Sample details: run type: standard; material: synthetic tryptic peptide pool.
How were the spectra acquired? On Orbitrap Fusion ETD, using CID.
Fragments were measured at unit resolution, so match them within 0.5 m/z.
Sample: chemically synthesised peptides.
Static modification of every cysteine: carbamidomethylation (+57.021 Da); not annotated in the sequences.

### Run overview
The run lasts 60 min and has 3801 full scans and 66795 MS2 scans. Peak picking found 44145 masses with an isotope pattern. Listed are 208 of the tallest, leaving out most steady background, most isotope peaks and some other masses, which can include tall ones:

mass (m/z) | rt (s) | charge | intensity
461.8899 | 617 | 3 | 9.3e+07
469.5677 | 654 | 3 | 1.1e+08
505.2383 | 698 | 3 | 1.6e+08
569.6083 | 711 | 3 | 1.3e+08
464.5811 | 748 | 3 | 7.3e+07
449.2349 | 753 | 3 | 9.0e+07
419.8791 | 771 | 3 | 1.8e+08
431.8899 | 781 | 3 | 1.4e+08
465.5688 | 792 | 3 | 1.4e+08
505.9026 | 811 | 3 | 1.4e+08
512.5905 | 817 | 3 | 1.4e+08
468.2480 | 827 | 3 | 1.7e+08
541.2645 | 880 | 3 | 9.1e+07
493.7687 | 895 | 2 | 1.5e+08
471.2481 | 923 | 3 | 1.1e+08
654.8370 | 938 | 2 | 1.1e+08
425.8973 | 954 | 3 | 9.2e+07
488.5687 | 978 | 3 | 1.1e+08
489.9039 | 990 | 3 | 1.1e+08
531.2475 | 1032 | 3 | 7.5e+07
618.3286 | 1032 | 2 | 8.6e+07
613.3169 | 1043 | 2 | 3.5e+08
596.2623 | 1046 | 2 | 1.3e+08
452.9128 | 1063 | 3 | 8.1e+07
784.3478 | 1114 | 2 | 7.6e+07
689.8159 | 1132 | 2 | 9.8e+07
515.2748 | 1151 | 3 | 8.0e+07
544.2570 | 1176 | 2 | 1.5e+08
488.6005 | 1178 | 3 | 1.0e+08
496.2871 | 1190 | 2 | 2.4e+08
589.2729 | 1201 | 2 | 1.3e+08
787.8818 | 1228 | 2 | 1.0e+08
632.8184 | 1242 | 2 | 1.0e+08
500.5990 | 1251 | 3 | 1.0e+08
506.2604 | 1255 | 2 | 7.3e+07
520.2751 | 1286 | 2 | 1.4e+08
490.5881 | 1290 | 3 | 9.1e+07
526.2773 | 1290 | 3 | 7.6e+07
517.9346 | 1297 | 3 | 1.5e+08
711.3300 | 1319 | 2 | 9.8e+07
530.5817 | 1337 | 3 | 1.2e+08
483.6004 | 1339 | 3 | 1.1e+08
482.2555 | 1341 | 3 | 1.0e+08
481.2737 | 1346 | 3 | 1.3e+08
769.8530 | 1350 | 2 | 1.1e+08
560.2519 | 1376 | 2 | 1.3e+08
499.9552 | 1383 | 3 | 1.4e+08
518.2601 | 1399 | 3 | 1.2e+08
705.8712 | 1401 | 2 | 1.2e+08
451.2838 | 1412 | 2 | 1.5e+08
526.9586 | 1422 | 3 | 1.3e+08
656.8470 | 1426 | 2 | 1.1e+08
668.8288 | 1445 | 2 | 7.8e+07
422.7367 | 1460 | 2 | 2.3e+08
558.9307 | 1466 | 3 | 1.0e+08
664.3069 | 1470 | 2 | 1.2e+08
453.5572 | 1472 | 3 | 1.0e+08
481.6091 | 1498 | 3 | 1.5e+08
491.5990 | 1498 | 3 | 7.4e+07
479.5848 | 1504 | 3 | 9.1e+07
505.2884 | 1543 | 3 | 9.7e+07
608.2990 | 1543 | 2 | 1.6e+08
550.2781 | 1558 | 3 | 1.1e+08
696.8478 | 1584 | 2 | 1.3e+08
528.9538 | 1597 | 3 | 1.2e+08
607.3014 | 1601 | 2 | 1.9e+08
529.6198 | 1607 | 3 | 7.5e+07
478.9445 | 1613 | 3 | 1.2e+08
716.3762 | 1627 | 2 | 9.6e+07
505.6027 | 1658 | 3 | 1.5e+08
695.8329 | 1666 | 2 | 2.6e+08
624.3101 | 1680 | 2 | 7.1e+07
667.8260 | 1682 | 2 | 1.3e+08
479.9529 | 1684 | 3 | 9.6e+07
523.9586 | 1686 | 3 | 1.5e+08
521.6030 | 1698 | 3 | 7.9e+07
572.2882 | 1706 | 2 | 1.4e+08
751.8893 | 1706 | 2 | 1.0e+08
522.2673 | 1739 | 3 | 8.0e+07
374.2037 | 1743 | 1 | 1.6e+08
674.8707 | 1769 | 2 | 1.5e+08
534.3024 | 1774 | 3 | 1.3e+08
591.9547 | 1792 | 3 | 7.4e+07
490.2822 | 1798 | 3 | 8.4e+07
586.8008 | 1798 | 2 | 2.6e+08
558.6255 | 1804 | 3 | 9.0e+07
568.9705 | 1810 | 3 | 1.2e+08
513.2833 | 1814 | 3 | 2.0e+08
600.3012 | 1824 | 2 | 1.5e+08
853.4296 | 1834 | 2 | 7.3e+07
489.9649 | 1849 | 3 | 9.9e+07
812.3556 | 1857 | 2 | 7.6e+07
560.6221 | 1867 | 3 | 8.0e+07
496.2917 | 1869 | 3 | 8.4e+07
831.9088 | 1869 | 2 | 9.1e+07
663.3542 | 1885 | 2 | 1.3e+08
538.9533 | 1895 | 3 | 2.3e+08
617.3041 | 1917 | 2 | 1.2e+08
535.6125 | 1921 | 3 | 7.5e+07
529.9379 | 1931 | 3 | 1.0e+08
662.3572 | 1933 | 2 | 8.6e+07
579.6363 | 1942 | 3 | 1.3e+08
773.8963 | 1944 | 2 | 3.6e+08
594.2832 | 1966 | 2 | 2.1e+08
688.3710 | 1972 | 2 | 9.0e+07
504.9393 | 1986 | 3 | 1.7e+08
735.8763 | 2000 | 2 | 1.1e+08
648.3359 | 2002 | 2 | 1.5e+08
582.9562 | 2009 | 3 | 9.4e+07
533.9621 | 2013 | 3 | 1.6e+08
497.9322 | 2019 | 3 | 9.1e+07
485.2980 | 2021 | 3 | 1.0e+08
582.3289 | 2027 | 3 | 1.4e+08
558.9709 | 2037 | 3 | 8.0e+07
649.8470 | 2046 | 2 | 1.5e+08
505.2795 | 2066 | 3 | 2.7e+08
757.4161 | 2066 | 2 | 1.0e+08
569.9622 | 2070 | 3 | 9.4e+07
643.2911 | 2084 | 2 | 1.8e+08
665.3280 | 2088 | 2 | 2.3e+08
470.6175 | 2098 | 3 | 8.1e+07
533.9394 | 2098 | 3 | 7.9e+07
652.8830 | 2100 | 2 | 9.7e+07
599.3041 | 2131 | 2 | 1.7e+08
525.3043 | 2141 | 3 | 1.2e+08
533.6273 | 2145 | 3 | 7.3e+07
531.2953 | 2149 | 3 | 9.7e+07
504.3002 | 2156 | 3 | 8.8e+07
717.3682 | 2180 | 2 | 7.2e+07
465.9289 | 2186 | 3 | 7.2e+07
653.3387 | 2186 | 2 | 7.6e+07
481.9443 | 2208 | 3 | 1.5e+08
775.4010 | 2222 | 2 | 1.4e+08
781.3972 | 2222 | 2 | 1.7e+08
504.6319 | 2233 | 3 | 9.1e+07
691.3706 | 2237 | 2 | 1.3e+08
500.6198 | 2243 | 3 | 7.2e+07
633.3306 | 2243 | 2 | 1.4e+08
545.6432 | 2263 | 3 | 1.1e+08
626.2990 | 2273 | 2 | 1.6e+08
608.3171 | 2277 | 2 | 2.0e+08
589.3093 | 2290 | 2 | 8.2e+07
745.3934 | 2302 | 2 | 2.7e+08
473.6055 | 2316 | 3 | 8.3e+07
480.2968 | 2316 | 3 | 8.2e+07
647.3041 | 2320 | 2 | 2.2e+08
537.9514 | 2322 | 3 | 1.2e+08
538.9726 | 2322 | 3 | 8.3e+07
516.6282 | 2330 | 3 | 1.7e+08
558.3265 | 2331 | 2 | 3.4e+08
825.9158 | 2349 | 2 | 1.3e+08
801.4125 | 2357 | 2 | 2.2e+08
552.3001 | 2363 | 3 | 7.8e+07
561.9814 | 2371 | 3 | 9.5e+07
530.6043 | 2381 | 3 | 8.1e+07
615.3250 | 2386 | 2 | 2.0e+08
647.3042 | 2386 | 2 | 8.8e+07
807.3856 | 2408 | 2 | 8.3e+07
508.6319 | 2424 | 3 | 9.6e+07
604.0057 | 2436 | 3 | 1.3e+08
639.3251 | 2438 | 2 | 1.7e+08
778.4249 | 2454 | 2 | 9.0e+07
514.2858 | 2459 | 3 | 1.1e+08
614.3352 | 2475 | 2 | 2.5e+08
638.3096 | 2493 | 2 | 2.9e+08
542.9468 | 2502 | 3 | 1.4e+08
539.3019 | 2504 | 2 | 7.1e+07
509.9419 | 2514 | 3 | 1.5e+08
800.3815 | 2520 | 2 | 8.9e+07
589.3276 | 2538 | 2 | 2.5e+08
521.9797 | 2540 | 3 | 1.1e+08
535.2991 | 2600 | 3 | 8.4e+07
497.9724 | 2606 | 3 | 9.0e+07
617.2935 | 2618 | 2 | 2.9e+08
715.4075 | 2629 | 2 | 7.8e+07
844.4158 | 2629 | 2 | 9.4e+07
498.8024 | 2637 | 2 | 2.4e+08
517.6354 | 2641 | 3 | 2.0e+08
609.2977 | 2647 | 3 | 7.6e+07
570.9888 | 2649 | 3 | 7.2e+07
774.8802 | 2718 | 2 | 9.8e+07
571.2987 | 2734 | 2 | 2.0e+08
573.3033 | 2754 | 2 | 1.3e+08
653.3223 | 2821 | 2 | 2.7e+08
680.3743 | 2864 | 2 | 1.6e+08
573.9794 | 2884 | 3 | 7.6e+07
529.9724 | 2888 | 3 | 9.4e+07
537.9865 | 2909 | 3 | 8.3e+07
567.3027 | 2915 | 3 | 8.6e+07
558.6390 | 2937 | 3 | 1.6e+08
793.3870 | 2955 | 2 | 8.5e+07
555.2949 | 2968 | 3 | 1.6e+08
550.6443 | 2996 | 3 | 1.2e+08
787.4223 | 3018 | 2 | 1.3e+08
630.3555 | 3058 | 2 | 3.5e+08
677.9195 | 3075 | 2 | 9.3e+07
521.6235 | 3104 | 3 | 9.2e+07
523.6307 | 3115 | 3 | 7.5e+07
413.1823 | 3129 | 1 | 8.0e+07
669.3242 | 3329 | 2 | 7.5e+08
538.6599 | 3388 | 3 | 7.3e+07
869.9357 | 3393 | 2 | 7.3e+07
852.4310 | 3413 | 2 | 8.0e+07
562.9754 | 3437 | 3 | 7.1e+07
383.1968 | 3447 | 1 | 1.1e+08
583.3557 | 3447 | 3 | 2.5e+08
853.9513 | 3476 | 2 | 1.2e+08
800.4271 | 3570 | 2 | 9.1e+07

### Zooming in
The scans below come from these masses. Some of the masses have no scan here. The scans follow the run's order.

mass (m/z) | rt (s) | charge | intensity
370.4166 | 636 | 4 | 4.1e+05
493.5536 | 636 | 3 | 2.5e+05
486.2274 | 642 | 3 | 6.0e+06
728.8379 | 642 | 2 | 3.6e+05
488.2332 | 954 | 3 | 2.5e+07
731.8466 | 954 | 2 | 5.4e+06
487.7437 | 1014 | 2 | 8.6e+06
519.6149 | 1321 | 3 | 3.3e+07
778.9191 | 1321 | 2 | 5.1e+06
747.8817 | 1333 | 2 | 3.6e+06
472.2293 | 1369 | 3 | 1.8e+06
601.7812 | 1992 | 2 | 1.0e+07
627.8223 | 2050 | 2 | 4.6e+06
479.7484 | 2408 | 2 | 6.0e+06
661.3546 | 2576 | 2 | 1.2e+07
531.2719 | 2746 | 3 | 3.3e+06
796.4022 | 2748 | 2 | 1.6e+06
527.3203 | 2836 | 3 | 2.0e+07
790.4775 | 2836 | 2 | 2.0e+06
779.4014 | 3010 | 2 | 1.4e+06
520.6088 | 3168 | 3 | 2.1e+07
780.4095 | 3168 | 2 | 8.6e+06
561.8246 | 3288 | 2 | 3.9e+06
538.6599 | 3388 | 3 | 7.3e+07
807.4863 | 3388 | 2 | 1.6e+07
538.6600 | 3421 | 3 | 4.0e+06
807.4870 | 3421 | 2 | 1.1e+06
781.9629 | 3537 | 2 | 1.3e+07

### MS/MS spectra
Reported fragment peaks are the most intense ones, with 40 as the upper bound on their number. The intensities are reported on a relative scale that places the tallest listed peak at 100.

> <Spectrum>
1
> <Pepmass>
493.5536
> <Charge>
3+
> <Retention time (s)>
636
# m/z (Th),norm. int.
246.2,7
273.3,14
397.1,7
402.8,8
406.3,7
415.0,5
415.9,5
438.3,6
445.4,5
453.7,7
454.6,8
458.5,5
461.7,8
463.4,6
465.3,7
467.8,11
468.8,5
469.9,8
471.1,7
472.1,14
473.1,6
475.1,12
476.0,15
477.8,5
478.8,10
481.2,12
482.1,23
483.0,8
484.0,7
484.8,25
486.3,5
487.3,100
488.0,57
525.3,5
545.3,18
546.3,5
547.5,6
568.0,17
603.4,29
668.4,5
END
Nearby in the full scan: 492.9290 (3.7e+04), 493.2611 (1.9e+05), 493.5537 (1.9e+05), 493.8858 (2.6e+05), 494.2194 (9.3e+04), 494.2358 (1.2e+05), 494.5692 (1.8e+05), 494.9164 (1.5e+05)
Candidate peptides:
#1 CLAHGEEHPEGSR: 0.99
Labelled peaks:
a2: 246.2
y5 2+: 273.3
y11 3+: 402.8
y7 2+: 406.3
b8 2+: 467.8
b4: 482.1
b4 isotope: 483.0
y5: 545.3
y5 isotope: 546.3
y10 2+: 568.0
y11 2+: 603.4
b6: 668.4

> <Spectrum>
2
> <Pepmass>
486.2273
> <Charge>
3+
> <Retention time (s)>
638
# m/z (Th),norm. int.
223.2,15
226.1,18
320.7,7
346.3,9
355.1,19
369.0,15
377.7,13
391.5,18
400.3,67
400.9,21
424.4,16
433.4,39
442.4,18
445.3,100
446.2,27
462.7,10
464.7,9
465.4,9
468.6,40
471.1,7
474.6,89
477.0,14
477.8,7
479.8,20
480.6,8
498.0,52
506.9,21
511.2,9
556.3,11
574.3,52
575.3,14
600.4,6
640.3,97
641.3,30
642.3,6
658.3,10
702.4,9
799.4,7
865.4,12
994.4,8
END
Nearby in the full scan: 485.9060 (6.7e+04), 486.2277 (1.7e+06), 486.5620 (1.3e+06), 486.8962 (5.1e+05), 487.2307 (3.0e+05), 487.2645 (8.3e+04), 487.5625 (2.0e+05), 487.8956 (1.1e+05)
Candidate peptides:
#1 EQRDEPQEPSNK: 0.99
Labelled peaks:
y4 2+: 223.2
y7 2+: 400.3
b7-H2O 2+: 433.4
b7 2+: 442.4
y4: 445.3
y4 isotope: 446.2
y8 2+: 464.7
p-H2O 3+: 480.6
b8-H2O 2+: 498.0
b8 2+: 506.9
b4-H2O: 511.2
y5-H2O: 556.3
y5: 574.3
y5 isotope: 575.3
y10 2+: 600.4
b5-H2O: 640.3
b5: 658.3
y6: 702.4
y7: 799.4
b7-H2O: 865.4
b8-H2O: 994.4

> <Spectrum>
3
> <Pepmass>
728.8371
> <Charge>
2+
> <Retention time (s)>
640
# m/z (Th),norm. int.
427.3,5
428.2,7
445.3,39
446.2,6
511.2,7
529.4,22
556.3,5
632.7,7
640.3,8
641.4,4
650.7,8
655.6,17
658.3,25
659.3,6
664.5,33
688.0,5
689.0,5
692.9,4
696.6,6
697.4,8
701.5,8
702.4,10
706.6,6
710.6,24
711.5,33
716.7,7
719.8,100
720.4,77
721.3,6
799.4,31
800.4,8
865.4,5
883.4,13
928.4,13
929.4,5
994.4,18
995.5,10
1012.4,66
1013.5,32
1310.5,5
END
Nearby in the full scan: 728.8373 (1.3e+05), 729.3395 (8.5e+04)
Same neutral mass as scan 2, in a different charge state and at about the same time. The peaks in common include that scan's b5, y4, y6 and y7.
Candidate peptides:
#1 EQRDEPQEPSNK: 0.99
Labelled peaks:
y4-H2O: 427.3
y4-NH3: 428.2
y4: 445.3
y4 isotope: 446.2
b4-H2O: 511.2
b4: 529.4
y5-H2O: 556.3
b5-H2O: 640.3
b5: 658.3
b5 isotope: 659.3
y11 2+: 664.5
y6: 702.4
p-H2O 2+: 719.8
y7: 799.4
y7 isotope: 800.4
b7-H2O: 865.4
b7: 883.4
y8: 928.4
y8 isotope: 929.4
b8-H2O: 994.4
b8-H2O isotope: 995.5
b8: 1012.4
b8 isotope: 1013.5
b11: 1310.5

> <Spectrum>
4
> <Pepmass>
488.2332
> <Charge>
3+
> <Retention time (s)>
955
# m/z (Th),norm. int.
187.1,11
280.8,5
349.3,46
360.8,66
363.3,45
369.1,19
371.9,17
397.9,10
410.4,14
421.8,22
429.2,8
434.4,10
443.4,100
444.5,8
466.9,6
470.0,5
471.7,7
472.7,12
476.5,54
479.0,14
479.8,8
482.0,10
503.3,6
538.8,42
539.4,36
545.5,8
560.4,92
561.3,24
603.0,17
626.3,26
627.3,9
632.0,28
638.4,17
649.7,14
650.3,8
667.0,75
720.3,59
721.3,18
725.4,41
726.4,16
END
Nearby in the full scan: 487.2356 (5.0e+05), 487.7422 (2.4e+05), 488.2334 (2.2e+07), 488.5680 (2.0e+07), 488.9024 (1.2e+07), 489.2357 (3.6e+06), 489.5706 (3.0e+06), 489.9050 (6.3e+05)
Candidate peptides:
#1 EAGEKEVCGDQIK: 0.99
Labelled peaks:
y5 2+: 280.8
y6 2+: 360.8
b7-H2O 2+: 363.3
b4-H2O: 369.1
y7 2+: 410.4
y11 3+: 421.8
b8-H2O 2+: 443.4
b9-H2O 2+: 471.7
y4: 503.3
y5: 560.4
y5 isotope: 561.3
b6-H2O: 626.3
b6-H2O isotope: 627.3
y11 2+: 632.0
y6: 720.3
y6 isotope: 721.3

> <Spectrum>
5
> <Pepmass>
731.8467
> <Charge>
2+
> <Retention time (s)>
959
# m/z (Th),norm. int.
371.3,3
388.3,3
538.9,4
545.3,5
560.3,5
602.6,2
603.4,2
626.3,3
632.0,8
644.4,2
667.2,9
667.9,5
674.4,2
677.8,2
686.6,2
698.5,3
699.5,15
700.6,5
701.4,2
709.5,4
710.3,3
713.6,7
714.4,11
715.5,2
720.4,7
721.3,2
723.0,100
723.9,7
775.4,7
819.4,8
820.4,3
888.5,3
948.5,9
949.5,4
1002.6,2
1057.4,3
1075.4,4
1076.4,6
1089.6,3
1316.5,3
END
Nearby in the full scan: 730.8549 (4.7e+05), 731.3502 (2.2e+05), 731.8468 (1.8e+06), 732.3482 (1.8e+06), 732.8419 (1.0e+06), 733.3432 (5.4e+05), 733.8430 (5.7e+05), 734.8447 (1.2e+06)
Same neutral mass as scan 4, at another charge and at about the same time. The peaks in common include that scan's y5, y6 and y11 2+.
Candidate peptides:
#1 EAGEKEVCGDQIK: 0.99
Labelled peaks:
y3-NH3: 371.3
y3: 388.3
y9 2+: 538.9
y5: 560.3
b6-H2O: 626.3
y11 2+: 632.0
b6: 644.4
y12 2+: 667.2
y6: 720.4
y6 isotope: 721.3
p-H2O 2+: 723.0
y7: 819.4
y7 isotope: 820.4
y8: 948.5
y8 isotope: 949.5
b10-H2O: 1057.4
b10: 1075.4

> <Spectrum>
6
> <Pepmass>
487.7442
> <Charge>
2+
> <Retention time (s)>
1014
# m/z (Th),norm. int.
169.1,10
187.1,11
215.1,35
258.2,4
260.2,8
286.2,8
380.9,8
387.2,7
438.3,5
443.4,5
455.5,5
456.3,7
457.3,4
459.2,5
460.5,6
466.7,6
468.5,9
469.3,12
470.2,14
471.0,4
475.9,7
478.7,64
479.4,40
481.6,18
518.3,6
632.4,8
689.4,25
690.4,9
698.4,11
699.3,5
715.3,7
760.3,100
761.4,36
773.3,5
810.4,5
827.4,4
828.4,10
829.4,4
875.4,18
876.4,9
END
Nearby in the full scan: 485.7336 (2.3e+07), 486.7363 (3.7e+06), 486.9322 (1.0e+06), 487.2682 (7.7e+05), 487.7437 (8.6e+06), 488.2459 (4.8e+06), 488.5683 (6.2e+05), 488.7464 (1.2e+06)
Candidate peptides:
#1 VDAGNEELK: 0.99
Labelled peaks:
a2: 187.1
b2: 215.1
a3: 258.2
y2: 260.2
b3: 286.2
y7 2+: 380.9
y8 2+: 438.3
p-H2O 2+: 478.7
y4: 518.3
y5: 632.4
y6: 689.4
y6 isotope: 690.4
b7-NH3: 698.4
b7-NH3 isotope: 699.3
b7: 715.3
y7: 760.3
y7 isotope: 761.4
b8-H2O: 810.4
b8: 828.4
b8 isotope: 829.4
y8: 875.4
y8 isotope: 876.4

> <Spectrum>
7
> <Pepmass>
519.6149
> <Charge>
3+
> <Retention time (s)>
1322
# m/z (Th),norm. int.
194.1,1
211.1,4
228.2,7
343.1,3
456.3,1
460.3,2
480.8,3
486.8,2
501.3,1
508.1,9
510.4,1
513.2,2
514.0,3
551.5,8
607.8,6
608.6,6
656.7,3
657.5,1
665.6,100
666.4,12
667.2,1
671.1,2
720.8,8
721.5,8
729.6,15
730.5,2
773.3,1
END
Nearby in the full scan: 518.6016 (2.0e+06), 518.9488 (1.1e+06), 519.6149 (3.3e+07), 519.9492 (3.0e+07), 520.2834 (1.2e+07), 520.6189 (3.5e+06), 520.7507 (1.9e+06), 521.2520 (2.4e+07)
Candidate peptides:
#1 VQDLSLKANQPTDK: 0.99
Labelled peaks:
b2-NH3: 211.1
b2: 228.2
b3: 343.1
b4: 456.3
y4: 460.3
y13 3+: 486.8
y9 2+: 508.1
y10 2+: 551.5
y11 2+: 607.8
y12 2+: 665.6
y13-NH3 2+ or y13-H2O 2+: 720.8
y13 2+: 729.6

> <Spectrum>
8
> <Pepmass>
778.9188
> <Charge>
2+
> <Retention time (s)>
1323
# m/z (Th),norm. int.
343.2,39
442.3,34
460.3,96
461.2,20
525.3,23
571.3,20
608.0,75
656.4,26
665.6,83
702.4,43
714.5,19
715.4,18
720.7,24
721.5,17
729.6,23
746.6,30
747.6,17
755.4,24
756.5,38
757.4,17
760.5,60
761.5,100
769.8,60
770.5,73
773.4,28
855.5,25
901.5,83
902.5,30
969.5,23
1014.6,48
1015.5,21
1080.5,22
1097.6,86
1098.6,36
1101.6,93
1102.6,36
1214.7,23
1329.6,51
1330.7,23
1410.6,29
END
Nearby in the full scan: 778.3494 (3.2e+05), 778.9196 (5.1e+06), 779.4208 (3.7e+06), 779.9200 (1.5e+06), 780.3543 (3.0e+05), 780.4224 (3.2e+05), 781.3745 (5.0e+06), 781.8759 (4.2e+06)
Same neutral mass as scan 7, at another charge and at about the same time. Recurring here: scan 7's b3, y4, y11 2+, y12 2+ and y13 2+.
Candidate peptides:
#1 VQDLSLKANQPTDK: 0.99
Labelled peaks:
b3: 343.2
y4: 460.3
y4 isotope: 461.2
b5-H2O: 525.3
y5-NH3: 571.3
y11 2+: 608.0
b6: 656.4
y12 2+: 665.6
y6: 702.4
y13 2+: 729.6
y7-H2O: 755.4
p-H2O 2+: 769.8
y7: 773.4
b8: 855.5
y8: 901.5
y8 isotope: 902.5
b9: 969.5
y9: 1014.6
y9 isotope: 1015.5
b10-NH3: 1080.5
b10: 1097.6
b10 isotope: 1098.6
y10: 1101.6
y10 isotope: 1102.6
y11: 1214.7
y12: 1329.6
y12 isotope: 1330.7
b13: 1410.6

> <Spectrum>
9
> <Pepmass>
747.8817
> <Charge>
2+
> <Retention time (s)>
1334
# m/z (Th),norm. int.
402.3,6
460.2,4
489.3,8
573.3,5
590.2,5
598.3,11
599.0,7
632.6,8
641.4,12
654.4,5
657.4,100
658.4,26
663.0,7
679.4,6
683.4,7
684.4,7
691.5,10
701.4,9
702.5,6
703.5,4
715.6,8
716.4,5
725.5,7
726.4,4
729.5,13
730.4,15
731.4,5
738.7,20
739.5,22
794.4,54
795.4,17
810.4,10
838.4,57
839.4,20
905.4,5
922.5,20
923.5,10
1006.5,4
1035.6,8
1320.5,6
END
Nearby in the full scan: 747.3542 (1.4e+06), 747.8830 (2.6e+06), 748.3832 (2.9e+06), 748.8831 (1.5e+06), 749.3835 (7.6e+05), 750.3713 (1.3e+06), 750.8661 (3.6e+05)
Candidate peptides:
#1 LGECLQHPASGAVR: 0.99
Labelled peaks:
y4: 402.3
b4: 460.2
y5: 489.3
b5: 573.3
y11 2+: 598.3
y7: 657.4
y7 isotope: 658.4
y12 2+: 663.0
b6-H2O: 683.4
y13 2+: 691.5
b6: 701.4
p-H2O 2+: 738.7
y8: 794.4
y8 isotope: 795.4
a7: 810.4
b7: 838.4
b7 isotope: 839.4
y9-NH3: 905.4
y9: 922.5
y9 isotope: 923.5
b9: 1006.5
y10: 1035.6
b13: 1320.5

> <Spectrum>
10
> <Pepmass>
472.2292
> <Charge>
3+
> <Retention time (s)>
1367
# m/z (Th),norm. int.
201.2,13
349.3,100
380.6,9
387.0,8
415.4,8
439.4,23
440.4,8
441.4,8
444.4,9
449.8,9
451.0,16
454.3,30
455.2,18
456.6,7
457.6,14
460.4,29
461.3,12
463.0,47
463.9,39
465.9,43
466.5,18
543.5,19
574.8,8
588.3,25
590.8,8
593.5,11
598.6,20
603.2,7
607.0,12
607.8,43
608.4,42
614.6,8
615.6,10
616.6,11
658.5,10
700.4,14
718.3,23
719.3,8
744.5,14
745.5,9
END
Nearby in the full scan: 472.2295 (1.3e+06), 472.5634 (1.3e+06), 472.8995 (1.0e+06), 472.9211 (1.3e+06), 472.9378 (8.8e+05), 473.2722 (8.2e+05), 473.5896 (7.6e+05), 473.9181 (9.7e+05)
Candidate peptides: not identified

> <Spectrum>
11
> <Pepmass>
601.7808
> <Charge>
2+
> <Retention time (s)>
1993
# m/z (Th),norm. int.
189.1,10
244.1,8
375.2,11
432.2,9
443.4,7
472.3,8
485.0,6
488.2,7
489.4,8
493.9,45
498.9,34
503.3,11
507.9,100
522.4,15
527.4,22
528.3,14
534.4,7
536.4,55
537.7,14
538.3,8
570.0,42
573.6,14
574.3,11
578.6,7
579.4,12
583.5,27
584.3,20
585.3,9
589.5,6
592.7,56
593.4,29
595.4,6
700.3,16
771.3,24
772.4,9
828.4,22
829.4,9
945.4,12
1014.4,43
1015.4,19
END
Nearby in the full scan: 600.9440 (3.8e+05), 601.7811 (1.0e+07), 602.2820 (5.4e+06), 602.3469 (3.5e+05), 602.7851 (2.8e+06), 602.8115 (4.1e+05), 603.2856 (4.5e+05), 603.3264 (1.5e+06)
Candidate peptides:
#1 GAEGGRGDAGWGL: 0.99
Labelled peaks:
y2: 189.1
y3: 375.2
y4: 432.2
y5: 503.3
b11 2+: 507.9
b12 2+: 536.4
y11 2+: 537.7
y12 2+: 573.6
p-H2O 2+: 592.7
b8: 700.3
b9: 771.3
b9 isotope: 772.4
b10: 828.4
b10 isotope: 829.4
y10: 945.4
b11: 1014.4
b11 isotope: 1015.4

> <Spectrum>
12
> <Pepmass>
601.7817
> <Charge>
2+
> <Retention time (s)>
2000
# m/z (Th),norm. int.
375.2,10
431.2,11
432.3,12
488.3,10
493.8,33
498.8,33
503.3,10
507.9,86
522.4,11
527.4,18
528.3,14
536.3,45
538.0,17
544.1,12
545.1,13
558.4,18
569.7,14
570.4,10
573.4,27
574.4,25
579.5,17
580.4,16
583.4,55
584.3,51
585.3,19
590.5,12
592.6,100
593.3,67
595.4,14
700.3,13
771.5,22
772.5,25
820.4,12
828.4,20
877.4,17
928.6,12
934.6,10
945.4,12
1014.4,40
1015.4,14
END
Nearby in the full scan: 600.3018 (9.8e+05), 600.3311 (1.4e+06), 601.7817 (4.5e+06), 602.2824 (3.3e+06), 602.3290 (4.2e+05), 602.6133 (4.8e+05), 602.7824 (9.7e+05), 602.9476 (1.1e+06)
The same precursor as scan 11 and at about the same time. The peaks in common include that scan's b11 2+, b12 2+, y3, y4, y5, y10, y11 2+ and y12 2+.
Candidate peptides:
#1 GAEGGRGDAGWGL: 0.99
Labelled peaks:
y3: 375.2
y4: 432.3
y5: 503.3
b11 2+: 507.9
b12 2+: 536.3
y11 2+: 538.0
y12 2+: 573.4
p-H2O 2+: 592.6
b8: 700.3
b9: 771.5
b10: 828.4
y10: 945.4
b11: 1014.4
b11 isotope: 1015.4

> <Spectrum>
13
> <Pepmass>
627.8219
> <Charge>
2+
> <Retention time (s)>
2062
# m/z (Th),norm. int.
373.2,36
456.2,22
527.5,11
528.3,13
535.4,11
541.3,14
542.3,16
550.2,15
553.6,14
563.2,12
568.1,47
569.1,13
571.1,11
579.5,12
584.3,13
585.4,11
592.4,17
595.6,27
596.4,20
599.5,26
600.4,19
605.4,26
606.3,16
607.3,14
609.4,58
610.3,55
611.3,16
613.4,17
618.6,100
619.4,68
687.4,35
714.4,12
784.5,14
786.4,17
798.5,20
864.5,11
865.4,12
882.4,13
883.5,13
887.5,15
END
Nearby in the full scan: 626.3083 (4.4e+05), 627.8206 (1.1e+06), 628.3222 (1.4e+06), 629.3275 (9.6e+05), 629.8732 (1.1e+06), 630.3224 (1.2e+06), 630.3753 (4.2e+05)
Candidate peptides:
#1 YGFTVSNIPEK: 0.99
Labelled peaks:
y3: 373.2
b5-H2O: 550.2
p-H2O 2+: 618.6
y6: 687.4
y7: 786.4
b8-H2O: 864.5
b8-NH3: 865.4
b8: 882.4
y8: 887.5

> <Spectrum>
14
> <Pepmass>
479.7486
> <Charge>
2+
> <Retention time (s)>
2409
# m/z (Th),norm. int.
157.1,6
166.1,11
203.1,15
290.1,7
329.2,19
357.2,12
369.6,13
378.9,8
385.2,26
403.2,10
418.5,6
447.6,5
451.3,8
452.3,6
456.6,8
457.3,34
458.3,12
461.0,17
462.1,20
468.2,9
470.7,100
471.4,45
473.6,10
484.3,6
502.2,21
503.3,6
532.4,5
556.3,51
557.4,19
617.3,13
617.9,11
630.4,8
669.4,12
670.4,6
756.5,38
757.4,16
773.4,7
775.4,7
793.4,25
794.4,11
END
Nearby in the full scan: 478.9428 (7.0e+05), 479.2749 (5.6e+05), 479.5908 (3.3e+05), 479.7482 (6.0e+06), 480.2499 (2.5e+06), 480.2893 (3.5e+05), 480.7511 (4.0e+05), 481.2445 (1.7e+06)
Candidate peptides:
#1 SDSLVKYF: 0.99
Labelled peaks:
y1: 166.1
b2: 203.1
b3: 290.1
y2: 329.2
y6 2+: 378.9
b4-H2O: 385.2
b4: 403.2
y3: 457.3
y3 isotope: 458.3
p-H2O 2+: 470.7
b5-H2O: 484.3
b5: 502.2
b5 isotope: 503.3
y4: 556.3
y4 isotope: 557.4
b6: 630.4
y5: 669.4
y5 isotope: 670.4
y6: 756.5
y6 isotope: 757.4
b7-H2O: 775.4
b7: 793.4
b7 isotope: 794.4

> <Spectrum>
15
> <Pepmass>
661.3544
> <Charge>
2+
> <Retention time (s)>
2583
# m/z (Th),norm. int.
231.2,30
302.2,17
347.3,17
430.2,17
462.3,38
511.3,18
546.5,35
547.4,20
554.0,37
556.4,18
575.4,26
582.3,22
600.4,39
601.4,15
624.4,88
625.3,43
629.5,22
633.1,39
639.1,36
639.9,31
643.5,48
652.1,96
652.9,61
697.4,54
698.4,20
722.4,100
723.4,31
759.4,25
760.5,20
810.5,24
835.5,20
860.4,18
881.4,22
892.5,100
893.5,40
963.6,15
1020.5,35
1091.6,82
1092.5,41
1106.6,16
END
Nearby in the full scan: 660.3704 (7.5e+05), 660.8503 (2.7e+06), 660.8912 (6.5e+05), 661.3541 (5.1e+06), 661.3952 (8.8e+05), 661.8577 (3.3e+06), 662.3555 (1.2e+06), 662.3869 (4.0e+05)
Candidate peptides:
#1 TEAQGIFIDLSK: 0.99
Labelled peaks:
b2: 231.2
b3: 302.2
y3: 347.3
b4: 430.2
y4: 462.3
y10 2+: 546.5
y5: 575.4
b6-H2O: 582.3
b6: 600.4
b6 isotope: 601.4
p-H2O 2+: 652.1
y6: 722.4
y6 isotope: 723.4
y7: 835.5
b8: 860.4
y8: 892.5
y8 isotope: 893.5
y9: 1020.5
y10: 1091.6
y10 isotope: 1092.5

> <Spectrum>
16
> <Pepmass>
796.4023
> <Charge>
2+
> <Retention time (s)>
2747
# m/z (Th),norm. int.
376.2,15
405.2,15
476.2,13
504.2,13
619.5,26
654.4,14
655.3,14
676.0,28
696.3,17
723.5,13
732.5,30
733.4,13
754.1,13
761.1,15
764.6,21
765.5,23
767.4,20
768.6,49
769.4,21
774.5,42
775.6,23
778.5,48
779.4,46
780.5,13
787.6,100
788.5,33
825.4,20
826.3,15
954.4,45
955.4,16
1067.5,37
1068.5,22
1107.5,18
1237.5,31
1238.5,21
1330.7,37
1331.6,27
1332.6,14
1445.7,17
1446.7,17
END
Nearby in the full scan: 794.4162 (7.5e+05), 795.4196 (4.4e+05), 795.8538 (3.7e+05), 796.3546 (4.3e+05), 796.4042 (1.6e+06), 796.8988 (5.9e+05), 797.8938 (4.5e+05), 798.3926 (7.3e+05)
Candidate peptides:
#1 AGLLGLLEEM(diox)RDDK: 0.85
Labelled peaks:
y10 2+: 619.5
y11 2+: 676.0
y5: 696.3
b13 2+ or y12-H2O 2+: 723.5
y12 2+: 732.5
y13 2+: 761.1
b8: 767.4
p-H2O 2+: 787.6
y6: 825.4
y7: 954.4
y7 isotope: 955.4
y8: 1067.5
y8 isotope: 1068.5
y10: 1237.5
y10 isotope: 1238.5
b12: 1330.7
b12 isotope: 1331.6
b13: 1445.7
y12-NH3: 1446.7

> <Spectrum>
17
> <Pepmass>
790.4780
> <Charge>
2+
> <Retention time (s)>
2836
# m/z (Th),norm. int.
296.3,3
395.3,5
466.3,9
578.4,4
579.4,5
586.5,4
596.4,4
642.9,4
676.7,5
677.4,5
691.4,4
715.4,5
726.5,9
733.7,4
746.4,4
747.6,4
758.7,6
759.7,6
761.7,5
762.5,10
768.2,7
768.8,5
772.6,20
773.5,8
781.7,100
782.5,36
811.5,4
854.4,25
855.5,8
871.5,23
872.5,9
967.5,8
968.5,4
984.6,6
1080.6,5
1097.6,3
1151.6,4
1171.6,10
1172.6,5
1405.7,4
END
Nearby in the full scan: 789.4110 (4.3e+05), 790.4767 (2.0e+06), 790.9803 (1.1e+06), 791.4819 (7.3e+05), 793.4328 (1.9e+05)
Candidate peptides:
#1 QVLAALLPVTGRWR: 0.90
Labelled peaks:
b4-NH3: 395.3
b5-NH3: 466.3
b6-H2O: 578.4
b6-NH3: 579.4
b6: 596.4
b7-H2O: 691.4
y13 2+: 726.5
p-H2O 2+: 781.7
y7-NH3: 854.4
y7-NH3 isotope: 855.5
y7: 871.5
y7 isotope: 872.5
y8-NH3: 967.5
y8-NH3 isotope: 968.5
y8: 984.6
y9-NH3: 1080.6
y9: 1097.6
y10-NH3: 1151.6
b13: 1405.7

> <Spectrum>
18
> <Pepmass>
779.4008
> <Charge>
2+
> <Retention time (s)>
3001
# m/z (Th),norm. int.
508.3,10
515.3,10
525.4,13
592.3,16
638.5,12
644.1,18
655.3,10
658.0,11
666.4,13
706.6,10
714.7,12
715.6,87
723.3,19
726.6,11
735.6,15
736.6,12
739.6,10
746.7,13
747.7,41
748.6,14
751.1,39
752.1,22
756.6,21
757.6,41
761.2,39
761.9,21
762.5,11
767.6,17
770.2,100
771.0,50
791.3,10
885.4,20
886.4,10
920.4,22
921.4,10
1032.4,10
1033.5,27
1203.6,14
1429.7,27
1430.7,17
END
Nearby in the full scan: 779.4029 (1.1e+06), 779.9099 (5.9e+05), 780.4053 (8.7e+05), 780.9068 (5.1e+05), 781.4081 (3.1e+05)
Candidate peptides:
#1 AGLLGLLEEM(ox)RDD(-h2o)K: 0.45
#2 AGLLGLLEEM(ox)RD(-h2o)DK: 0.25
#3 AGLLGLLEE(-h2o)M(ox)RDDK: 0.15
Localization is not certain.
Labelled peaks (best match):
y8-H2O 2+ or b6-NH3: 508.3
y4: 515.3
b6: 525.4
b7: 638.5
b13 2+ or y12-H2O 2+: 706.6
y12 2+: 715.6
b8: 767.6
p-H2O 2+: 770.2
y6: 791.3
y7: 920.4
y7 isotope: 921.4
y8: 1033.5
y10: 1203.6
y12: 1429.7
y12 isotope: 1430.7

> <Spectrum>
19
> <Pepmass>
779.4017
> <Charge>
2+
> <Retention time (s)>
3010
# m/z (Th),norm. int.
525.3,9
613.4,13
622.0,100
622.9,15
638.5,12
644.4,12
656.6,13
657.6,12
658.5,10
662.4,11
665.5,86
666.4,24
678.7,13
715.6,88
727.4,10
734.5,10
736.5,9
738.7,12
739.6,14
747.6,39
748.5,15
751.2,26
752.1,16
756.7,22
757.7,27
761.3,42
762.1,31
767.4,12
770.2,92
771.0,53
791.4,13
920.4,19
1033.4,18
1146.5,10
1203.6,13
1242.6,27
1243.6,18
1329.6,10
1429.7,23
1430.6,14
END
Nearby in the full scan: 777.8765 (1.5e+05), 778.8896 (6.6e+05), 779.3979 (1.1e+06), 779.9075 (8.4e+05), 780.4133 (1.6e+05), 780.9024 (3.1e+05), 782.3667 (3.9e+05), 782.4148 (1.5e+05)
Candidate peptides:
#1 AGLLGLLEEM(ox)RDD(-h2o)K: 0.50
#2 AGLLGLLEEM(ox)RD(-h2o)DK: 0.30
#3 AGLLGLLEE(-h2o)M(ox)RDDK: 0.10
Localization is not certain.
Labelled peaks (best match):
b6: 525.3
b7: 638.5
y5-H2O: 644.4
y5: 662.4
y12 2+: 715.6
b8: 767.4
p-H2O 2+: 770.2
y6: 791.4
y7: 920.4
y8: 1033.4
y9: 1146.5
y10: 1203.6
y12: 1429.7
y12 isotope: 1430.6

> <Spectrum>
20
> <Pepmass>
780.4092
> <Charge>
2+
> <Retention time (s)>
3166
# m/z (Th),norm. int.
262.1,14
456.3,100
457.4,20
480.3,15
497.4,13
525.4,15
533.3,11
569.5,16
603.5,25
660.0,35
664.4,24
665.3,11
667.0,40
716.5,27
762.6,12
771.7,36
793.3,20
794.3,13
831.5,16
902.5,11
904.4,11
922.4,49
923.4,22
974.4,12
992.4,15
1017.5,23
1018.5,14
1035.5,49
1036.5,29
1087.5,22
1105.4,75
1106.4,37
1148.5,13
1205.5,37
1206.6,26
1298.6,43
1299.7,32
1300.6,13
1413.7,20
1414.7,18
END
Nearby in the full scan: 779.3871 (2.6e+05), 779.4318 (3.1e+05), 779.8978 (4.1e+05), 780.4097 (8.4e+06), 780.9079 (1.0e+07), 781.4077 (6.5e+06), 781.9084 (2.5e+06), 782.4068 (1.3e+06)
Against scan 16, this peptide measures about 31.99 Da lighter. Shifted by that mass: that scan's b12 to 1298.6, b13 to 1413.7, y5 to 664.4, y6 to 793.3, y7 to 922.4.
Candidate peptides:
#1 AGLLGLLEEMRDDK: 0.99
Labelled peaks:
y2: 262.1
a6: 497.4
b6: 525.4
y4: 533.3
y10 2+: 603.5
y11 2+: 660.0
y5: 664.4
y5 isotope: 665.3
y12 2+: 716.5
p-H2O 2+: 771.7
y6: 793.3
y6 isotope: 794.3
y7-H2O: 904.4
y7: 922.4
y7 isotope: 923.4
y8-H2O: 1017.5
y8: 1035.5
y8 isotope: 1036.5
y9: 1148.5
y10: 1205.5
y10 isotope: 1206.6
b12: 1298.6
b12 isotope: 1299.7
b13: 1413.7
b13 isotope: 1414.7

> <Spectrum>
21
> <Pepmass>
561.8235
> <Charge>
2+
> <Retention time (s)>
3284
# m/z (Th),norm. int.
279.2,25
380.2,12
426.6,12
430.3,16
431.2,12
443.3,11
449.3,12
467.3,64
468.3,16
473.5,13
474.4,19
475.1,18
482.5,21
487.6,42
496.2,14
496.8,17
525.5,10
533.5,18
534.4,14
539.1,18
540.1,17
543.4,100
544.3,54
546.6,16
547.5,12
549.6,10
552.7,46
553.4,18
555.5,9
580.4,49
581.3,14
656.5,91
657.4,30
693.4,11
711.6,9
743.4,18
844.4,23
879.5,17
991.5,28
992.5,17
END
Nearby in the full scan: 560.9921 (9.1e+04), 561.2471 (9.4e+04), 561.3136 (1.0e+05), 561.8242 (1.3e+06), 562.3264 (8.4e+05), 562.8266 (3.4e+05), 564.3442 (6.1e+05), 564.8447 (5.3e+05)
Candidate peptides:
#1 DKVSILSTFL: 0.99
Labelled peaks:
y2: 279.2
y3: 380.2
b4: 430.3
y4-H2O: 449.3
y4: 467.3
y4 isotope: 468.3
b5: 543.4
p-H2O 2+: 552.7
y5: 580.4
y5 isotope: 581.3
b6: 656.5
b6 isotope: 657.4
y6: 693.4
b7: 743.4
b8: 844.4
y8: 879.5
b9: 991.5
b9 isotope: 992.5

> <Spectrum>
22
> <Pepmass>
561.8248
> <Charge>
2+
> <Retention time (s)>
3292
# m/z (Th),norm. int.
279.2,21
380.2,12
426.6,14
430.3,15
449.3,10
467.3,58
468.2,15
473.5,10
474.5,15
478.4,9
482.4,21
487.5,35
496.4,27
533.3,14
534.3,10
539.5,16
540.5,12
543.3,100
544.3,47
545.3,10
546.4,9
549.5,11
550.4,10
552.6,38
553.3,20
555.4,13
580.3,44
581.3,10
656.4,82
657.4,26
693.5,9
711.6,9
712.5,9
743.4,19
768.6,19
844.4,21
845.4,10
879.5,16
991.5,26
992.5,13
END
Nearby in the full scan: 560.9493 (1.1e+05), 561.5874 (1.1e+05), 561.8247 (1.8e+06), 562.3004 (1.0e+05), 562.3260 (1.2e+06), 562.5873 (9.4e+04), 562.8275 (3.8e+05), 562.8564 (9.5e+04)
The same precursor as scan 21 and at about the same time. The peaks in common include scan 21's b8, b9, y2, y3, y4, y5, y6 and y8.
Candidate peptides:
#1 DKVSILSTFL: 0.99
Labelled peaks:
y2: 279.2
y3: 380.2
b4: 430.3
y4-H2O: 449.3
y4: 467.3
y4 isotope: 468.2
b5: 543.3
b5 isotope: 544.3
p-H2O 2+: 552.6
y5: 580.3
y5 isotope: 581.3
b6: 656.4
b6 isotope: 657.4
y6: 693.5
b7: 743.4
b8: 844.4
b8 isotope: 845.4
y8: 879.5
b9: 991.5
b9 isotope: 992.5

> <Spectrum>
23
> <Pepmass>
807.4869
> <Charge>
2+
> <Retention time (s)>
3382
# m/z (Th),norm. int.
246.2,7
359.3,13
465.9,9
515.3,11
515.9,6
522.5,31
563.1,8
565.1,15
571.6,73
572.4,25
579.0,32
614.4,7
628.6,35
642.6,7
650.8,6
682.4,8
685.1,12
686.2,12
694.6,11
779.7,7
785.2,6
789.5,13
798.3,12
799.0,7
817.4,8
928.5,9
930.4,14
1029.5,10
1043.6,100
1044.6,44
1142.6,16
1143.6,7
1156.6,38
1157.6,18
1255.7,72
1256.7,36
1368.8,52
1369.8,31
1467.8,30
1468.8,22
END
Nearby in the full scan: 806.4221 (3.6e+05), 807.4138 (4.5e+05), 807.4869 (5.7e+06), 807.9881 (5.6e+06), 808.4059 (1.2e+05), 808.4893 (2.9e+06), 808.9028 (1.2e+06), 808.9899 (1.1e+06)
Candidate peptides:
#1 LISPRDFVDLVLVK: 0.99
Labelled peaks:
y2: 246.2
y3: 359.3
y9-H2O 2+: 515.3
b9 2+: 522.5
b10 2+: 579.0
b11 2+: 628.6
y11 2+: 650.8
b6: 682.4
b12 2+: 685.1
y12 2+: 694.6
p-H2O 2+: 798.3
b8: 928.5
y9-H2O: 1029.5
b9: 1043.6
b9 isotope: 1044.6
b10: 1156.6
b10 isotope: 1157.6
b11: 1255.7
b11 isotope: 1256.7
b12: 1368.8
b12 isotope: 1369.8
b13: 1467.8
b13 isotope: 1468.8

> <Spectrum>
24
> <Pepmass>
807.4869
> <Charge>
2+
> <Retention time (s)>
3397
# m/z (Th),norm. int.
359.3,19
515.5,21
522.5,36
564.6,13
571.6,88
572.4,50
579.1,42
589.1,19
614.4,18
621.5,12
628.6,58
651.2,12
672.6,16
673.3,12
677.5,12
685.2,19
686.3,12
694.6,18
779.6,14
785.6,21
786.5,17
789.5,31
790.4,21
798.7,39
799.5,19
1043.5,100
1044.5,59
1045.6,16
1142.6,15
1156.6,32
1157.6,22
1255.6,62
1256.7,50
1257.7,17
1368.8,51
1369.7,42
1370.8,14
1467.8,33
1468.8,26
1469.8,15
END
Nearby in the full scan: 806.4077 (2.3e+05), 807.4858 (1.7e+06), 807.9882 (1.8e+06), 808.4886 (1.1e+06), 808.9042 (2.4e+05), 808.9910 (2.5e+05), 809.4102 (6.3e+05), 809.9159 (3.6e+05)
The same precursor as scan 23 and at about the same time. Shared peaks include that scan's b10 2+, b11, b11 2+, b12, b13, y3, y11 2+ and y12 2+.
Candidate peptides:
#1 LISPRDFVDLVLVK: 0.99
Labelled peaks:
y3: 359.3
y9-H2O 2+: 515.5
b9 2+: 522.5
y5: 571.6
b10 2+: 579.1
b11 2+: 628.6
y11 2+: 651.2
y12 2+: 694.6
y7: 785.6
p-H2O 2+: 798.7
b9: 1043.5
b9 isotope: 1044.5
b10: 1156.6
b10 isotope: 1157.6
b11: 1255.6
b11 isotope: 1256.7
b12: 1368.8
b12 isotope: 1369.7
b13: 1467.8
b13 isotope: 1468.8

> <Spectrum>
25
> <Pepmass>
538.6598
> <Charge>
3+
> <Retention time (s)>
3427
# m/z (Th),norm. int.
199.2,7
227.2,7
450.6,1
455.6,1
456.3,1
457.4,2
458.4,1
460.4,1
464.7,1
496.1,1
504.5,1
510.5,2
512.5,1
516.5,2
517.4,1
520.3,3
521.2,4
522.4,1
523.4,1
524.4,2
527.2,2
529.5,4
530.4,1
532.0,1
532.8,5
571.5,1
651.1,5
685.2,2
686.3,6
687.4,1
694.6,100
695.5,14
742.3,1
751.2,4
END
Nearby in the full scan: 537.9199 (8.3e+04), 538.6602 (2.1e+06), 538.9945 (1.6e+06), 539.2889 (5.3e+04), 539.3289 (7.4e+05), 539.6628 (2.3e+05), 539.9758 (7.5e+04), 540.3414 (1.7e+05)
Candidate peptides:
#1 LISPRDFVDLVLVK: 0.99
Labelled peaks:
a2: 199.2
b2: 227.2
p-H2O 3+: 532.8
y11 2+: 651.1
y12 2+: 694.6
y13 2+: 751.2

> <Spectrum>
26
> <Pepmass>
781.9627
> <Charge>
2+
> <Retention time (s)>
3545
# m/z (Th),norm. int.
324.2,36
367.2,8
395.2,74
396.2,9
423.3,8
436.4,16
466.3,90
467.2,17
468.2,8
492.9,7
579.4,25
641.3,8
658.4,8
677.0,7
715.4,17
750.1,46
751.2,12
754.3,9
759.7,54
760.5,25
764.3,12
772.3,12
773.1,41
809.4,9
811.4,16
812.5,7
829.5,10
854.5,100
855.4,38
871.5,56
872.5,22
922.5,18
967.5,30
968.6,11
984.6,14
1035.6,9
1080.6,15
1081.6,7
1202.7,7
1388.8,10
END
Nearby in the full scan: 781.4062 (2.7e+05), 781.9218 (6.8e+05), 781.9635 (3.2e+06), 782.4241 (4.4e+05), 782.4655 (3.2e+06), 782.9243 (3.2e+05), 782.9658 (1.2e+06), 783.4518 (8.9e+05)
Relative to scan 17, the neutral mass is about 17.03 Da lighter. Recurring here: scan 17's y7 and y8. Shifted by that mass: that scan's b6 to 579.4, b13 to 1388.8.
Candidate peptides:
#1 (pyro)-QVLAALLPVTGRWR: 0.99
Labelled peaks:
b3: 324.2
a4: 367.2
b4: 395.2
b4 isotope: 396.2
y7 2+: 436.4
b5: 466.3
b5 isotope: 467.2
y8 2+: 492.9
b6: 579.4
y5-NH3: 658.4
y12 2+: 677.0
p-H2O 2+: 773.1
y7-NH3: 854.5
y7-NH3 isotope: 855.4
y7: 871.5
y7 isotope: 872.5
y8-NH3: 967.5
y8-NH3 isotope: 968.6
y8: 984.6
y9-NH3: 1080.6
y9-NH3 isotope: 1081.6
b12: 1202.7
b13: 1388.8

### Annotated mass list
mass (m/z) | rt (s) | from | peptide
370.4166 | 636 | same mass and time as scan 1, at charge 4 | CLAHGEEHPEGSR
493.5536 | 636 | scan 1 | CLAHGEEHPEGSR
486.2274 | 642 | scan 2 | EQRDEPQEPSNK
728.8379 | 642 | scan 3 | EQRDEPQEPSNK
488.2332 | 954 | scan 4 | EAGEKEVCGDQIK
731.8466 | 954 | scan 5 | EAGEKEVCGDQIK
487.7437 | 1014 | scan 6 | VDAGNEELK
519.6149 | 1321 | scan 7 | VQDLSLKANQPTDK
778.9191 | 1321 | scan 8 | VQDLSLKANQPTDK
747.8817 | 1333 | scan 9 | LGECLQHPASGAVR
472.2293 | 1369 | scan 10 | unlabelled
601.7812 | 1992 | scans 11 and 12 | GAEGGRGDAGWGL
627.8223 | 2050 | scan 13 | YGFTVSNIPEK
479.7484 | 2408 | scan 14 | SDSLVKYF
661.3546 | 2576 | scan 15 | TEAQGIFIDLSK
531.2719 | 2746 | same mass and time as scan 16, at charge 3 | AGLLGLLEEM(diox)RDDK
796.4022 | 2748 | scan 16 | AGLLGLLEEM(diox)RDDK
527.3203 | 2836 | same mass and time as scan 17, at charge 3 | QVLAALLPVTGRWR
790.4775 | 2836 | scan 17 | QVLAALLPVTGRWR
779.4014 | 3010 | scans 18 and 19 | AGLLGLLEEM(ox)RDD(-h2o)K (site uncertain)
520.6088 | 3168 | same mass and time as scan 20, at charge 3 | AGLLGLLEEMRDDK
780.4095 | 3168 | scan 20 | AGLLGLLEEMRDDK
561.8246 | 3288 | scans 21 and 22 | DKVSILSTFL
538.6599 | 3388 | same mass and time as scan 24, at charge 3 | LISPRDFVDLVLVK
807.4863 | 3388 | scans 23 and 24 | LISPRDFVDLVLVK
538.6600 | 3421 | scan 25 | LISPRDFVDLVLVK
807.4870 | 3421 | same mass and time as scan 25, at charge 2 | LISPRDFVDLVLVK
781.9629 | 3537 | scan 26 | (pyro)-QVLAALLPVTGRWR